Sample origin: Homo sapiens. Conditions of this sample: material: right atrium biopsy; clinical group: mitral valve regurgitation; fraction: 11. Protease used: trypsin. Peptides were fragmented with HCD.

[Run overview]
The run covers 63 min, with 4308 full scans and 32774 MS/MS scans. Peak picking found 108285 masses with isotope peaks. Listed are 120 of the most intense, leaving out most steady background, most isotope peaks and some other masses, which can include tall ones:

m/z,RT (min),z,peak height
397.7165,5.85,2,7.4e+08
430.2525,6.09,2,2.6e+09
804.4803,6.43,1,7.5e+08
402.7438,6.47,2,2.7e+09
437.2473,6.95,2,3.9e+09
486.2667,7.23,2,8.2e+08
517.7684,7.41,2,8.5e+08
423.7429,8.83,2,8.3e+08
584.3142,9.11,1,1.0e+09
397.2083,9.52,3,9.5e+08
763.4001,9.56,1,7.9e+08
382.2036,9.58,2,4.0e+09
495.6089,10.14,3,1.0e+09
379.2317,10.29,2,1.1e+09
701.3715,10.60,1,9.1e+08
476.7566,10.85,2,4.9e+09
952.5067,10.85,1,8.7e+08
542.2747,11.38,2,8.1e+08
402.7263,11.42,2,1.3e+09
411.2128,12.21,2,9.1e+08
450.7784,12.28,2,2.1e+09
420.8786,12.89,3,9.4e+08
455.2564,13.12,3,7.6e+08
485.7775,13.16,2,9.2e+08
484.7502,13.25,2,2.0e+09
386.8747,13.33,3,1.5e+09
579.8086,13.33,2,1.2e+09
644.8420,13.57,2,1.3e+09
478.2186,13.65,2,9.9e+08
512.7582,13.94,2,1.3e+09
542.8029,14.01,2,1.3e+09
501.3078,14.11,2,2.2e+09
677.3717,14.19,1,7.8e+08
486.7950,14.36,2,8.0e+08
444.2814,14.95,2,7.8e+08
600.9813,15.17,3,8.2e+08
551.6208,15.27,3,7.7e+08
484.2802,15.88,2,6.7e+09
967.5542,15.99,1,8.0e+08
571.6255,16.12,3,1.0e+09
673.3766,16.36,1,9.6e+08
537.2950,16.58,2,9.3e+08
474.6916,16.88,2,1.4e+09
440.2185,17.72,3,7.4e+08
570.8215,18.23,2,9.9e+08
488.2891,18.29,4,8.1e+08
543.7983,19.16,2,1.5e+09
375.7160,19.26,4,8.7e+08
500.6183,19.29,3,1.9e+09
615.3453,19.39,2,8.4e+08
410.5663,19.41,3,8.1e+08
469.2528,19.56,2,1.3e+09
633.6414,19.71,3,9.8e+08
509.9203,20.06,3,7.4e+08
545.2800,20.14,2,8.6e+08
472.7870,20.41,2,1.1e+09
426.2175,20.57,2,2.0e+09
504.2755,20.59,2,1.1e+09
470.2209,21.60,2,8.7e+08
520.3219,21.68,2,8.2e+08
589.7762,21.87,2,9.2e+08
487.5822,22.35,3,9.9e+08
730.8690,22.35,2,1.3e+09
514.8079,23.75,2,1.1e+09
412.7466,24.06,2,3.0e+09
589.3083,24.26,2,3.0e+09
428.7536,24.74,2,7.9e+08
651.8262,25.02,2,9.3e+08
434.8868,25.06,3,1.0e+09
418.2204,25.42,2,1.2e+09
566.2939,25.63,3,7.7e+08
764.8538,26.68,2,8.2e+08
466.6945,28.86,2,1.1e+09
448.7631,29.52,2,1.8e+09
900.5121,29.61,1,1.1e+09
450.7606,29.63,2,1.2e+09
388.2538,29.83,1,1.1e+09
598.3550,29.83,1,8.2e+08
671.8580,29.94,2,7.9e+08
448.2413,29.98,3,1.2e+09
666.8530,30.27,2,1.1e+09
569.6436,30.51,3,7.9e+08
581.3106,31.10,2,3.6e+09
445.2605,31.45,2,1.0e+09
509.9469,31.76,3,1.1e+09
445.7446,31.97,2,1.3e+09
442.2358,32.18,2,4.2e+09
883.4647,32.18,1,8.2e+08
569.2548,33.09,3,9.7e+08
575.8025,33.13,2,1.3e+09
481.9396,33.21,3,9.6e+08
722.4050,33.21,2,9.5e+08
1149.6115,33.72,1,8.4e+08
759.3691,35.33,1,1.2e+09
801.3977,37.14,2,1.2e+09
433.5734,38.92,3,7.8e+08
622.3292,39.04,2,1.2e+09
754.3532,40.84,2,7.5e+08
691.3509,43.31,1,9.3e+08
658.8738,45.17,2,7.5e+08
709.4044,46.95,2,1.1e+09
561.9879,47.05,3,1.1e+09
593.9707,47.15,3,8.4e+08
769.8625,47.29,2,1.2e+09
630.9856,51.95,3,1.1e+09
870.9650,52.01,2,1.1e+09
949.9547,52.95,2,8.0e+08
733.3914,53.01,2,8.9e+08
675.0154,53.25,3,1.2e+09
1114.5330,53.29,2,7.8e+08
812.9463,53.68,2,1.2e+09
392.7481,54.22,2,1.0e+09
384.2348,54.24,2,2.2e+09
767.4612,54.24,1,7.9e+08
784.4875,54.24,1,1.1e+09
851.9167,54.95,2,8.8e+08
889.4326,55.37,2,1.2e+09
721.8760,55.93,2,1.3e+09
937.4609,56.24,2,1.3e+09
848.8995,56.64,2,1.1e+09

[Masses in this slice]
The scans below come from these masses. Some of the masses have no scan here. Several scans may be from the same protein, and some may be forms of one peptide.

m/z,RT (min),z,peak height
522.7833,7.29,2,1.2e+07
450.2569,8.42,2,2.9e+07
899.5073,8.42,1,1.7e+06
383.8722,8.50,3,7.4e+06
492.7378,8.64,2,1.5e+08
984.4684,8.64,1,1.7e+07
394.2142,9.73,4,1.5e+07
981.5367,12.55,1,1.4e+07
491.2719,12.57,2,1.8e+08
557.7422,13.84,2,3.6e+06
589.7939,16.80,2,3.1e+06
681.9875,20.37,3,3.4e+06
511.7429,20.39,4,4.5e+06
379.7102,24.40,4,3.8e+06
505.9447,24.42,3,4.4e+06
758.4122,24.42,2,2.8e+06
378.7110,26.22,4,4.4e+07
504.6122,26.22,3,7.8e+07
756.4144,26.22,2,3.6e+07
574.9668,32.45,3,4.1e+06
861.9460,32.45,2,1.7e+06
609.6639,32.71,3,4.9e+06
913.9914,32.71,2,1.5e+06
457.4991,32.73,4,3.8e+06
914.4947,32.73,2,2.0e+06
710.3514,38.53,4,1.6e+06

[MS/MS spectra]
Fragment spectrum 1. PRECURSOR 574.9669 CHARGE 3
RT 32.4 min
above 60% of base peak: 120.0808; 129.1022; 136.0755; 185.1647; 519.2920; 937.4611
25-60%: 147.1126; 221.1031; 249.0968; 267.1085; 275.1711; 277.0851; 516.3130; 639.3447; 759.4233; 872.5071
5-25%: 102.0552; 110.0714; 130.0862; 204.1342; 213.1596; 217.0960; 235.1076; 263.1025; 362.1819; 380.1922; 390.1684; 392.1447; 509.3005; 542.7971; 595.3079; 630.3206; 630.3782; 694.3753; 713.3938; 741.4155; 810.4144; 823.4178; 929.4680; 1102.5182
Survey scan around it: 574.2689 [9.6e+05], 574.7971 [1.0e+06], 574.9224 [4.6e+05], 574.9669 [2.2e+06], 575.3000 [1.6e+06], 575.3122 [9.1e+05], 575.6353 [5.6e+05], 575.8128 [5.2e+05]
Plausible peptides:
  EHLLKYEYQPFAGK 0.99
Ions assigned: 102.0552 [a1], 110.0714 [H immonium], 120.0808 [F immonium], 129.1022 [y1-H2O], 130.0862 [y1-NH3], 136.0755 [Y immonium], 147.1126 [y1], 204.1342 [y2], 249.0968 [b2-H2O], 267.1085 [b2], 275.1711 [y3], 362.1819 [b3-H2O], 380.1922 [b3], 519.2920 [y5], 630.3206 [y6-NH3], 810.4144 [y7], 1102.5182 [y9]

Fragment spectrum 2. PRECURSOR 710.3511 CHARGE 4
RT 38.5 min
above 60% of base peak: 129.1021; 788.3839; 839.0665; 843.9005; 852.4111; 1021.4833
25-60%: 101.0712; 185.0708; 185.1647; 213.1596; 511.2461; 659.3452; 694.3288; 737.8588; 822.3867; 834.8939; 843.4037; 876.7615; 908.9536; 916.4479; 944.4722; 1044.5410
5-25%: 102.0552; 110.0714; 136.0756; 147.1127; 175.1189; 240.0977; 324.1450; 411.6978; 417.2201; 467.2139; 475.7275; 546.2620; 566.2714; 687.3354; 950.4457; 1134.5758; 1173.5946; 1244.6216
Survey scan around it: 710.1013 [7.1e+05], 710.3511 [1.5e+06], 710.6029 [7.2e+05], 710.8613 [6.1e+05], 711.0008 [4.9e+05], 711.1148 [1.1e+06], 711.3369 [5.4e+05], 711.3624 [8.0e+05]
Plausible peptides: unidentified

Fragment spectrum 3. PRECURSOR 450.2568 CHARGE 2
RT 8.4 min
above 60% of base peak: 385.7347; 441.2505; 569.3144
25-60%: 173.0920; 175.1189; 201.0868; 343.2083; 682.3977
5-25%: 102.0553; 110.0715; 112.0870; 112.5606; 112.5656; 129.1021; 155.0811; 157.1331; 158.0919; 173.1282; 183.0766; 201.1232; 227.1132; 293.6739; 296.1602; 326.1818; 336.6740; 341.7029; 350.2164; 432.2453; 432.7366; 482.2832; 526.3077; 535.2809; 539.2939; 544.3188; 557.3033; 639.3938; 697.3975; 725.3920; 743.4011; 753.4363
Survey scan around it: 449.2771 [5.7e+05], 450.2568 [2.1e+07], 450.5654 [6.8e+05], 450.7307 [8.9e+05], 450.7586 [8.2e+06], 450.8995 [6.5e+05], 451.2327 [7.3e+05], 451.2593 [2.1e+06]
Plausible peptides:
  EALSRPAR 0.99
Ions assigned: 102.0553 [a1], 112.0870 [R-NH3 immonium], 158.0919 [y1-NH3], 173.0920 [a2], 173.1282 [int. LS-CO], 175.1189 [y1], 183.0766 [b2-H2O], 201.0868 [b2], 201.1232 [int. LS], 293.6739 [y5++], 296.1602 [b3-H2O], 326.1818 [y3-NH3], 341.7029 [y6-NH3++], 343.2083 [y3], 350.2164 [y6++], 385.7347 [y7++], 441.2505 [p-H2O++], 482.2832 [y4-NH3], 539.2939 [b5-H2O], 557.3033 [b5], 569.3144 [y5-NH3], 682.3977 [y6-NH3], 697.3975 [a7], 725.3920 [b7], 753.4363 [y7-NH3]

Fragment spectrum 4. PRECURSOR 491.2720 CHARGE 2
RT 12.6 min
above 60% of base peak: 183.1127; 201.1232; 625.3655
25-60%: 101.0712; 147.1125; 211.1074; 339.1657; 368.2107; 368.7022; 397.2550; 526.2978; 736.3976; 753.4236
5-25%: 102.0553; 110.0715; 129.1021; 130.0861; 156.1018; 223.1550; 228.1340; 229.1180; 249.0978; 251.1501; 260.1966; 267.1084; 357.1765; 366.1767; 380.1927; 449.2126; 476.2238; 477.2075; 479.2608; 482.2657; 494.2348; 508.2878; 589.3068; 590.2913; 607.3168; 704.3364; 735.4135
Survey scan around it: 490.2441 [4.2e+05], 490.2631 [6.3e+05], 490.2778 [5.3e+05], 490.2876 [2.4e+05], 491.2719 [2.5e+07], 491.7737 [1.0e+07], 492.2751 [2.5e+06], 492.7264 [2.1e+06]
Plausible peptides:
  EVQVEHIK 0.99
Ions assigned: 101.0712 [Q immonium], 102.0553 [a1], 110.0715 [H immonium], 129.1021 [y1-H2O], 130.0861 [y1-NH3], 147.1125 [y1], 201.1232 [a2], 211.1074 [b2-H2O], 223.1550 [int. HI-CO], 228.1340 [int. VQ], 229.1180 [b2], 249.0978 [int. EH-H2O], 251.1501 [int. HI], 260.1966 [y2], 267.1084 [int. EH], 339.1657 [b3-H2O], 357.1765 [b3], 366.1767 [int. VEH], 368.2107 [y6-H2O++], 368.7022 [y6-NH3++], 380.1927 [int. EHI], 397.2550 [y3], 479.2608 [int. VEHI], 482.2657 [p-H2O++], 494.2348 [int. QVEH], 508.2878 [y4-H2O], 526.2978 [y4], 625.3655 [y5], 704.3364 [b6-H2O], 735.4135 [y6-H2O], 736.3976 [y6-NH3], 753.4236 [y6]

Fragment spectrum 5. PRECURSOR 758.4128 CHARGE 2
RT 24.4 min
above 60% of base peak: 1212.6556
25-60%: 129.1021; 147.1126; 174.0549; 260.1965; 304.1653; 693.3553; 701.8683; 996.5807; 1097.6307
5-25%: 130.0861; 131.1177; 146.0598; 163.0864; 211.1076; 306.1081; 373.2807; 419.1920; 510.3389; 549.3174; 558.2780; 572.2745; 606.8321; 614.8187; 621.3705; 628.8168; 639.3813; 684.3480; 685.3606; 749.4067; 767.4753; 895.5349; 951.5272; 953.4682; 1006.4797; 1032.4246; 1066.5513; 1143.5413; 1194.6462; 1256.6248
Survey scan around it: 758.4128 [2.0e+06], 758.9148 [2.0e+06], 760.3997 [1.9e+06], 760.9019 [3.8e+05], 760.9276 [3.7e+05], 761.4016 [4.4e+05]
Plausible peptides:
  IW[Trp->Kynurenin]DTTQKEHLLK 0.90
Ions assigned: 129.1021 [y1-H2O], 130.0861 [y1-NH3], 147.1126 [y1], 260.1965 [y2], 304.1653 [b2], 306.1081 [int. W[Trp->Kynurenin]D], 373.2807 [y3], 419.1920 [b3], 510.3389 [y4], 549.3174 [y9++], 572.2745 [b9++], 606.8321 [y10++], 621.3705 [y5-H2O], 628.8168 [b10++], 639.3813 [y5], 685.3606 [b11++], 693.3553 [y11-NH3++], 701.8683 [y11++], 749.4067 [p-H2O++], 767.4753 [y6], 895.5349 [y7], 996.5807 [y8], 1006.4797 [b8], 1097.6307 [y9], 1143.5413 [b9], 1194.6462 [y10-H2O], 1212.6556 [y10], 1256.6248 [b10]

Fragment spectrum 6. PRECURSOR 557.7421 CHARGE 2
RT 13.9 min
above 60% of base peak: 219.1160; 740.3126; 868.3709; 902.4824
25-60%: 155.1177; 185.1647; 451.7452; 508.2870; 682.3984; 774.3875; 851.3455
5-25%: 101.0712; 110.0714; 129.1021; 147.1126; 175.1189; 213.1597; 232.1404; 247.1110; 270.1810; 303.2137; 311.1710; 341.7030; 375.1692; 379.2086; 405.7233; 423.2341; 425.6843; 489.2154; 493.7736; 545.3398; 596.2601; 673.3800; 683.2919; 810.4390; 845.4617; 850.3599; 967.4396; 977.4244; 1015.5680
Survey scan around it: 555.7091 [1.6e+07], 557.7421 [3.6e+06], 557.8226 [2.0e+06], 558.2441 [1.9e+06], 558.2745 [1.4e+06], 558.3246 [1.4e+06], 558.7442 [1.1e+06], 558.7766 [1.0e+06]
Plausible peptides:
  M[Oxidation]VQGSGC[Carbamidomethyl]FGR 0.99
Ions assigned: 101.0712 [Q immonium], 175.1189 [y1], 219.1160 [a2], 232.1404 [y2], 247.1110 [b2], 311.1710 [b3-CH4SO], 375.1692 [b3], 379.2086 [y3], 425.6843 [y8-H2O++], 596.2601 [y5], 683.2919 [y6], 740.3126 [y7], 850.3599 [y8-H2O], 851.3455 [y8-NH3], 868.3709 [y8], 967.4396 [y9]
Looks chimeric with: VIGYHLERK [z=2] - 147.1126 [y1], 213.1597 [b2], 270.1810 [b3], 303.2137 [y2], 545.3398 [y4], 682.3984 [y5], 845.4617 [y6], 902.4824 [y7], 1015.5680 [y8]

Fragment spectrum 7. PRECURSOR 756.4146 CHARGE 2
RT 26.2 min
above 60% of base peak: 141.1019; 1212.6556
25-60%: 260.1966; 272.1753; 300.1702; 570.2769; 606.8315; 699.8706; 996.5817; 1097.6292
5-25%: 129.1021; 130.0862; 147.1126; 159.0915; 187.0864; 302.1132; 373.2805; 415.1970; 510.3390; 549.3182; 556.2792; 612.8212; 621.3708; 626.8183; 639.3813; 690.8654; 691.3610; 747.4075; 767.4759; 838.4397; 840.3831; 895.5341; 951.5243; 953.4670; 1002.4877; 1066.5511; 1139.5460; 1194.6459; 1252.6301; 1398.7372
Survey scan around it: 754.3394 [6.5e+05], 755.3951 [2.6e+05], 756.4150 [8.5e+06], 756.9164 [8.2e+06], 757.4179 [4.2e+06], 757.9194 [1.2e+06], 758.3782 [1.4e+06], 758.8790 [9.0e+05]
Relative to scan 5, this peptide measures about 4.00 Da lighter. Shared peaks include scan 5's y5, y6, y7, y8, y9, y9++, y10 and y10++. Shifted by that mass, divided by the ion's charge: that scan's b2 to 300.1702, b3 to 415.1970, b8 to 1002.4877, b9 to 1139.5460, b9++ to 570.2769.
Plausible peptides:
  IWDTTQKEHLLK 0.99
Ions assigned: 129.1021 [y1-H2O], 130.0862 [y1-NH3], 147.1126 [y1], 159.0915 [W immonium], 260.1966 [y2], 272.1753 [a2], 300.1702 [b2], 302.1132 [int. WD], 373.2805 [y3], 415.1970 [b3], 510.3390 [y4], 549.3182 [y9++], 570.2769 [b9++], 606.8315 [y10++], 621.3708 [y5-H2O], 626.8183 [b10++], 639.3813 [y5], 690.8654 [y11-H2O++], 691.3610 [y11-NH3++], 699.8706 [y11++], 747.4075 [p-H2O++], 767.4759 [y6], 895.5341 [y7], 996.5817 [y8], 1002.4877 [b8], 1097.6292 [y9], 1139.5460 [b9], 1194.6459 [y10-H2O], 1212.6556 [y10], 1252.6301 [b10], 1398.7372 [y11]

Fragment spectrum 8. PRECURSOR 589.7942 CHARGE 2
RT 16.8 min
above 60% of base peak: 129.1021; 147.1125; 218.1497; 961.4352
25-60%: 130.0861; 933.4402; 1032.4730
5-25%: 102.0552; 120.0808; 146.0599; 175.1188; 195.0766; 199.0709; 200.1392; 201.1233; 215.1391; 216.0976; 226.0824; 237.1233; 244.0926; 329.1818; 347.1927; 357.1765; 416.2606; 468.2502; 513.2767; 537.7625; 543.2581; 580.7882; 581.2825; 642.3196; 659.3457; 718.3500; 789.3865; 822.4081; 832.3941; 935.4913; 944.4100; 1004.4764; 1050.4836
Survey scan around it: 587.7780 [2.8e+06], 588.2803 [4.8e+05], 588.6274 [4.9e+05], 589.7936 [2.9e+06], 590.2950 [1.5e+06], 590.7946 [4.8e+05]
Plausible peptides:
  NEIREW[Trp->Kynurenin]EAK 0.90
Ions assigned: 102.0552 [E immonium], 129.1021 [y1-H2O], 130.0861 [y1-NH3], 147.1125 [y1], 200.1392 [y2-H2O], 201.1233 [y2-NH3], 216.0976 [a2], 218.1497 [y2], 226.0824 [b2-H2O], 244.0926 [b2], 329.1818 [a3], 347.1927 [y3], 357.1765 [b3], 468.2502 [y7++], 513.2767 [b4], 580.7882 [p-H2O++], 581.2825 [p-NH3++], 642.3196 [b5], 822.4081 [y6], 832.3941 [b6], 933.4402 [a7], 935.4913 [y7], 944.4100 [b7-NH3], 961.4352 [b7], 1004.4764 [a8], 1032.4730 [b8]

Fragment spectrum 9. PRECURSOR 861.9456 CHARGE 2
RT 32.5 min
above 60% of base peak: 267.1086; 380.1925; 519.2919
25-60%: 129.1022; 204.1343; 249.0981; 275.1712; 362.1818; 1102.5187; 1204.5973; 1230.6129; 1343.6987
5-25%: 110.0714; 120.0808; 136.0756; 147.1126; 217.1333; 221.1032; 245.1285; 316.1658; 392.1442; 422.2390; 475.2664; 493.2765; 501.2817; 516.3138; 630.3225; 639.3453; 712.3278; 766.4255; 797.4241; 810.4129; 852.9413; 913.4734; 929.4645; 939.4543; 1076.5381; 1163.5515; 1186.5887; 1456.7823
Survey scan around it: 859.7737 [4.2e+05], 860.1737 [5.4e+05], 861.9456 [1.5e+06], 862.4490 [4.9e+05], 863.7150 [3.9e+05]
The same neutral mass as scan 1, in a different charge state and at about the same time. The peaks in common include scan 1's b2, b3, y1, y2, y3, y5, y7 and y9.
Plausible peptides:
  EHLLKYEYQPFAGK 0.99
Ions assigned: 110.0714 [H immonium], 120.0808 [F immonium], 129.1022 [y1-H2O], 136.0756 [Y immonium], 147.1126 [y1], 204.1343 [y2], 217.1333 [int. PF-CO], 245.1285 [int. PF], 249.0981 [b2-H2O], 267.1086 [b2], 275.1712 [y3], 316.1658 [int. PFA], 362.1818 [b3-H2O], 380.1925 [b3], 422.2390 [y4], 475.2664 [b4-H2O], 493.2765 [b4], 519.2919 [y5], 630.3225 [y6-NH3], 766.4255 [b6-H2O], 797.4241 [y13++], 810.4129 [y7], 852.9413 [p-H2O++], 913.4734 [b7], 939.4543 [y8], 1076.5381 [b8], 1102.5187 [y9], 1186.5887 [b9-H2O], 1204.5973 [b9], 1230.6129 [y10], 1343.6987 [y11], 1456.7823 [y12]

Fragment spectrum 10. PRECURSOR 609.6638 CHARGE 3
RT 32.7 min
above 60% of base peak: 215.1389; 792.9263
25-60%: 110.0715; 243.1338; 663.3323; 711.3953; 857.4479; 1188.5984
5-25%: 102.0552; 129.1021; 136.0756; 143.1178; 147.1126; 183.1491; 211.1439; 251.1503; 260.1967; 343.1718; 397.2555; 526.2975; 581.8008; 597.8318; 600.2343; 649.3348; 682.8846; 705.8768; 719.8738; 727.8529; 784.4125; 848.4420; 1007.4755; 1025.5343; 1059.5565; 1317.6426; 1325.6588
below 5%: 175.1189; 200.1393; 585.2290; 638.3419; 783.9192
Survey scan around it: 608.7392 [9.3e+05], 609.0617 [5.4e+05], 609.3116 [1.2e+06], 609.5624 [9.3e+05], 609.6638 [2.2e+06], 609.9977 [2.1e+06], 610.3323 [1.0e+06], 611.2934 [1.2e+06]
Against scan 4, the neutral mass is about 845.44 Da heavier. Recurring here: scan 4's y1, y2, y3 and y4.
Plausible peptides:
  LEYGGLGREVQVEHIK 0.99
Ions assigned: 102.0552 [E immonium], 110.0715 [H immonium], 129.1021 [y1-H2O], 136.0756 [Y immonium], 147.1126 [y1], 215.1389 [a2], 243.1338 [b2], 251.1503 [int. HI], 260.1967 [y2], 343.1718 [int. GRE], 397.2555 [y3], 526.2975 [y4], 597.8318 [y10++], 682.8846 [y12++], 711.3953 [y13++], 783.9192 [y14-H2O++], 792.9263 [y14++], 848.4420 [y15-H2O++], 857.4479 [y15++]

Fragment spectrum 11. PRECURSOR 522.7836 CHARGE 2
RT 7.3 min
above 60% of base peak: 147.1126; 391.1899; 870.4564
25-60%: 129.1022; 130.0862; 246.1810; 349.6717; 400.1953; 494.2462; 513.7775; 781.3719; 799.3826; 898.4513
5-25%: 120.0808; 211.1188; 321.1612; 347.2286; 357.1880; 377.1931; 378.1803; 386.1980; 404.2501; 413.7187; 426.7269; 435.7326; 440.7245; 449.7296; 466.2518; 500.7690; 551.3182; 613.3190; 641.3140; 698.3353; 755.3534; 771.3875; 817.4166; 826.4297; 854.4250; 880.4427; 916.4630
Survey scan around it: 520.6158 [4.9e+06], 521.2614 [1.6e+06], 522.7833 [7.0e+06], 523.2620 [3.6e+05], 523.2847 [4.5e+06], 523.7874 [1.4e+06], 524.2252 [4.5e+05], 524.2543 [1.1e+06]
Plausible peptides:
  AREHFGTVK 0.99
Ions assigned: 120.0808 [F immonium], 129.1022 [y1-H2O], 130.0862 [y1-NH3], 147.1126 [y1], 211.1188 [b2-NH3], 246.1810 [y2], 321.1612 [b5++], 347.2286 [y3], 349.6717 [b6++], 357.1880 [b3], 391.1899 [b7-H2O++], 400.1953 [b7++], 404.2501 [y4], 440.7245 [b8-H2O++], 449.7296 [b8++], 466.2518 [a4], 494.2462 [b4], 513.7775 [p-H2O++], 551.3182 [y5], 613.3190 [a5], 641.3140 [b5], 698.3353 [b6], 771.3875 [a7], 781.3719 [b7-H2O], 799.3826 [b7], 817.4166 [y7], 870.4564 [a8], 880.4427 [b8-H2O], 898.4513 [b8]

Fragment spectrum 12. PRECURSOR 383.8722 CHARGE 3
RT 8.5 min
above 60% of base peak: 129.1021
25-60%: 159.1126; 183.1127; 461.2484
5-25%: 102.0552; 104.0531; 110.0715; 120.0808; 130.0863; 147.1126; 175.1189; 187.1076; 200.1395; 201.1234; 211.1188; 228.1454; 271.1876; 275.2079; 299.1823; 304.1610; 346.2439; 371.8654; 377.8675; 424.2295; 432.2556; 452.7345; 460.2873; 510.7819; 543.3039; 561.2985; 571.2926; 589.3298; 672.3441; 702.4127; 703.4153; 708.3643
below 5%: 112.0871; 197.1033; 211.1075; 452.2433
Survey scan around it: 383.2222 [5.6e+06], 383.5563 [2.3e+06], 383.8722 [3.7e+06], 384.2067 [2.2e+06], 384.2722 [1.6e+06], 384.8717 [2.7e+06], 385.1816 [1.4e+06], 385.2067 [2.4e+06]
Plausible peptides:
  EVGRFEKER 0.99
Ions assigned: 102.0552 [a1], 112.0871 [R-NH3 immonium], 120.0808 [F immonium], 175.1189 [y1], 201.1234 [a2], 211.1075 [b2-H2O], 304.1610 [y2], 377.8675 [p-H2O+++], 424.2295 [b4-H2O], 432.2556 [y3], 452.2433 [y7-H2O++], 452.7345 [y7-NH3++], 461.2484 [y7++], 510.7819 [y8++], 561.2985 [y4], 571.2926 [b5-H2O], 708.3643 [y5]

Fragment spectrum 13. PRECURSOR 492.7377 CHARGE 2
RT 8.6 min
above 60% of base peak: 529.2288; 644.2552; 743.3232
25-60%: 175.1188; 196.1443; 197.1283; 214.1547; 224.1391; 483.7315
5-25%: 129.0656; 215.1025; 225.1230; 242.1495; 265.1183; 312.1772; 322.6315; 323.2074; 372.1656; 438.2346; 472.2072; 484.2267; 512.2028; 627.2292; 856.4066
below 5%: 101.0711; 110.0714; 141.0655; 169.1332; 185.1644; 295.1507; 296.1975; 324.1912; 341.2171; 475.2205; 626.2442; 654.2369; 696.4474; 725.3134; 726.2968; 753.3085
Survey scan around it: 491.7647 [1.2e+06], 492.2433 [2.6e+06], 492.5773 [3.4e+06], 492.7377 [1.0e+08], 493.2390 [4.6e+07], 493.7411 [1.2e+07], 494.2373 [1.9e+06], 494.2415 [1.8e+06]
Plausible peptides:
  QLVDGC[Carbamidomethyl]HR 0.99
Ions assigned: 101.0711 [a1], 110.0714 [H immonium], 175.1188 [y1], 214.1547 [a2], 215.1025 [int. VD], 224.1391 [b2-H2O], 225.1230 [b2-NH3], 242.1495 [b2], 265.1183 [y4++], 295.1507 [y2-NH3], 312.1772 [y2], 322.6315 [y5++], 323.2074 [b3-H2O], 324.1912 [b3-NH3], 341.2171 [b3], 372.1656 [y6++], 438.2346 [b4-H2O], 472.2072 [y3], 483.7315 [p-H2O++], 484.2267 [p-NH3++], 512.2028 [y4-NH3], 529.2288 [y4], 626.2442 [y5-H2O], 627.2292 [y5-NH3], 644.2552 [y5], 725.3134 [y6-H2O], 726.2968 [y6-NH3], 743.3232 [y6], 856.4066 [y7]

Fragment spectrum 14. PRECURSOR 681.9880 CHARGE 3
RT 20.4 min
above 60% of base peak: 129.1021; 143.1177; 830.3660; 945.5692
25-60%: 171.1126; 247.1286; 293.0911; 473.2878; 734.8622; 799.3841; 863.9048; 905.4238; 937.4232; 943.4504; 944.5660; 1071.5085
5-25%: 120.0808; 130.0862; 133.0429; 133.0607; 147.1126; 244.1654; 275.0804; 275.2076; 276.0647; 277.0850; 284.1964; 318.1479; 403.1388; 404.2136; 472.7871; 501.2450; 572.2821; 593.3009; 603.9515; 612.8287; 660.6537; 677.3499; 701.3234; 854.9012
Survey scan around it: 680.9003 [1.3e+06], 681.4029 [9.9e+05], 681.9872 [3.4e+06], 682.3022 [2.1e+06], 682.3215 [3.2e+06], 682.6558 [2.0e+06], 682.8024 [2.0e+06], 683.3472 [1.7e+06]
Plausible peptides:
  GIM[Oxidation]EEDEAC[Carbamidomethyl]GRQYTLKK 0.99
Ions assigned: 129.1021 [y1-H2O], 130.0862 [y1-NH3], 133.0429 [C(cam) immonium], 143.1177 [a2], 147.1126 [y1], 171.1126 [b2], 275.2076 [y2], 318.1479 [b3], 612.8287 [y10++], 660.6537 [p-CH4SO+++], 677.3499 [y11++], 734.8622 [y12++], 799.3841 [y13++], 854.9012 [y14-H2O++], 863.9048 [y14++], 905.4238 [y15-CH4SO++], 937.4232 [y15++]

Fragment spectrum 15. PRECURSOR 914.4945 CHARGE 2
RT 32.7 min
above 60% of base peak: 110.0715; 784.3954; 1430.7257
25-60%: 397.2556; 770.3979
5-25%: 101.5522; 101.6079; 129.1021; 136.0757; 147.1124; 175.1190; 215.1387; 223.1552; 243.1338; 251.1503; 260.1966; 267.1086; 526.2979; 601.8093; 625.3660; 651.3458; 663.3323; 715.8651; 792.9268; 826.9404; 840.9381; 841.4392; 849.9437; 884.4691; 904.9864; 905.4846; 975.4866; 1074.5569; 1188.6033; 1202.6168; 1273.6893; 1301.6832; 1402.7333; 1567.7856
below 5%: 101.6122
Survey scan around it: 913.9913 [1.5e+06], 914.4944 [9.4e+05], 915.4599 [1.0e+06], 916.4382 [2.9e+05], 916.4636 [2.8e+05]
Plausible peptides:
  LEYGGLGREVQVEHIK at M+1 0.99
Ions assigned: 110.0715 [H immonium], 129.1021 [y1-H2O], 136.0757 [Y immonium], 147.1124 [y1], 215.1387 [a2], 223.1552 [int. HI-CO], 243.1338 [b2], 251.1503 [int. HI], 260.1966 [y2], 267.1086 [int. EH], 397.2556 [y3], 526.2979 [y4], 601.8093 [b11++], 625.3660 [y5], 651.3458 [b12++], 715.8651 [b13++], 784.3954 [b14++], 792.9268 [y14++], 840.9381 [b15++], 841.4392 [b15++ isotope], 904.9864 [p-H2O++], 905.4846 [p-NH3++], 975.4866 [b9], 1074.5569 [b10], 1202.6168 [b11], 1273.6893 [a12], 1301.6832 [b12], 1402.7333 [a13], 1430.7257 [b13], 1567.7856 [b14]

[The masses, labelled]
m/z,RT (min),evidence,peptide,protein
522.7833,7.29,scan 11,AREHFGTVK,TSN
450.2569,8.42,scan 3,EALSRPAR,SNTA1
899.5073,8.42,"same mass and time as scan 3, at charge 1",EALSRPAR,SNTA1
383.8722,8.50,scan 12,EVGRFEKER,SNX2
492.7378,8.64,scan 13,QLVDGC[Carbamidomethyl]HR,SNTA1
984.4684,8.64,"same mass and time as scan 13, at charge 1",QLVDGC[Carbamidomethyl]HR,SNTA1
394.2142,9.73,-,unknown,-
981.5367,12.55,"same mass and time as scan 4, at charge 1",EVQVEHIK,CMBL
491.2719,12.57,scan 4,EVQVEHIK,CMBL
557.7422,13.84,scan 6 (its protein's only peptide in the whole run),M[Oxidation]VQGSGC[Carbamidomethyl]FGR,NPPB (rests on one peptide)
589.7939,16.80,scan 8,NEIREW[Trp->Kynurenin]EAK,SNX2
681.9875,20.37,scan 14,GIM[Oxidation]EEDEAC[Carbamidomethyl]GRQYTLKK,JUP
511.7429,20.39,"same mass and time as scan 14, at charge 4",GIM[Oxidation]EEDEAC[Carbamidomethyl]GRQYTLKK,JUP
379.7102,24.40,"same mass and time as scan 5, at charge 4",IW[Trp->Kynurenin]DTTQKEHLLK,WDR1
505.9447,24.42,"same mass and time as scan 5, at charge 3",IW[Trp->Kynurenin]DTTQKEHLLK,WDR1
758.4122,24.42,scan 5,IW[Trp->Kynurenin]DTTQKEHLLK,WDR1
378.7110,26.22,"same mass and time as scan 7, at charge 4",IWDTTQKEHLLK,WDR1
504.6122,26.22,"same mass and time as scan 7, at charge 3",IWDTTQKEHLLK,WDR1
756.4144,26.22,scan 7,IWDTTQKEHLLK,WDR1
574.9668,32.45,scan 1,EHLLKYEYQPFAGK,WDR1
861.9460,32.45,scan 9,EHLLKYEYQPFAGK,WDR1
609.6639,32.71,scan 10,LEYGGLGREVQVEHIK,CMBL
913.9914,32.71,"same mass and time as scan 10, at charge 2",LEYGGLGREVQVEHIK,CMBL
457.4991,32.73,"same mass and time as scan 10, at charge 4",LEYGGLGREVQVEHIK,CMBL
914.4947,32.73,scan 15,LEYGGLGREVQVEHIK at M+1,CMBL
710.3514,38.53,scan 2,unknown,-

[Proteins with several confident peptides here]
- Scans 1, 5, 7 and 9: 2 peptides of WD repeat-containing protein 1 (WDR1, O75083). These scans cover residues 84-104 of its 606 residues.
- Scans 3 and 13: 2 peptides of Alpha-1-syntrophin (SNTA1, Q13424). These scans cover residues 332-339 and 395-402 of its 505 residues.
- Scans 4, 10 and 15: 2 peptides of Carboxymethylenebutenolidase homolog (CMBL, Q96DG6). These scans cover residues 16-31 of its 245 residues.
- Scans 8 and 12: 2 peptides of Sorting nexin-2 (SNX2, O60749). These scans cover residues 448-456 and 474-482 of its 519 residues.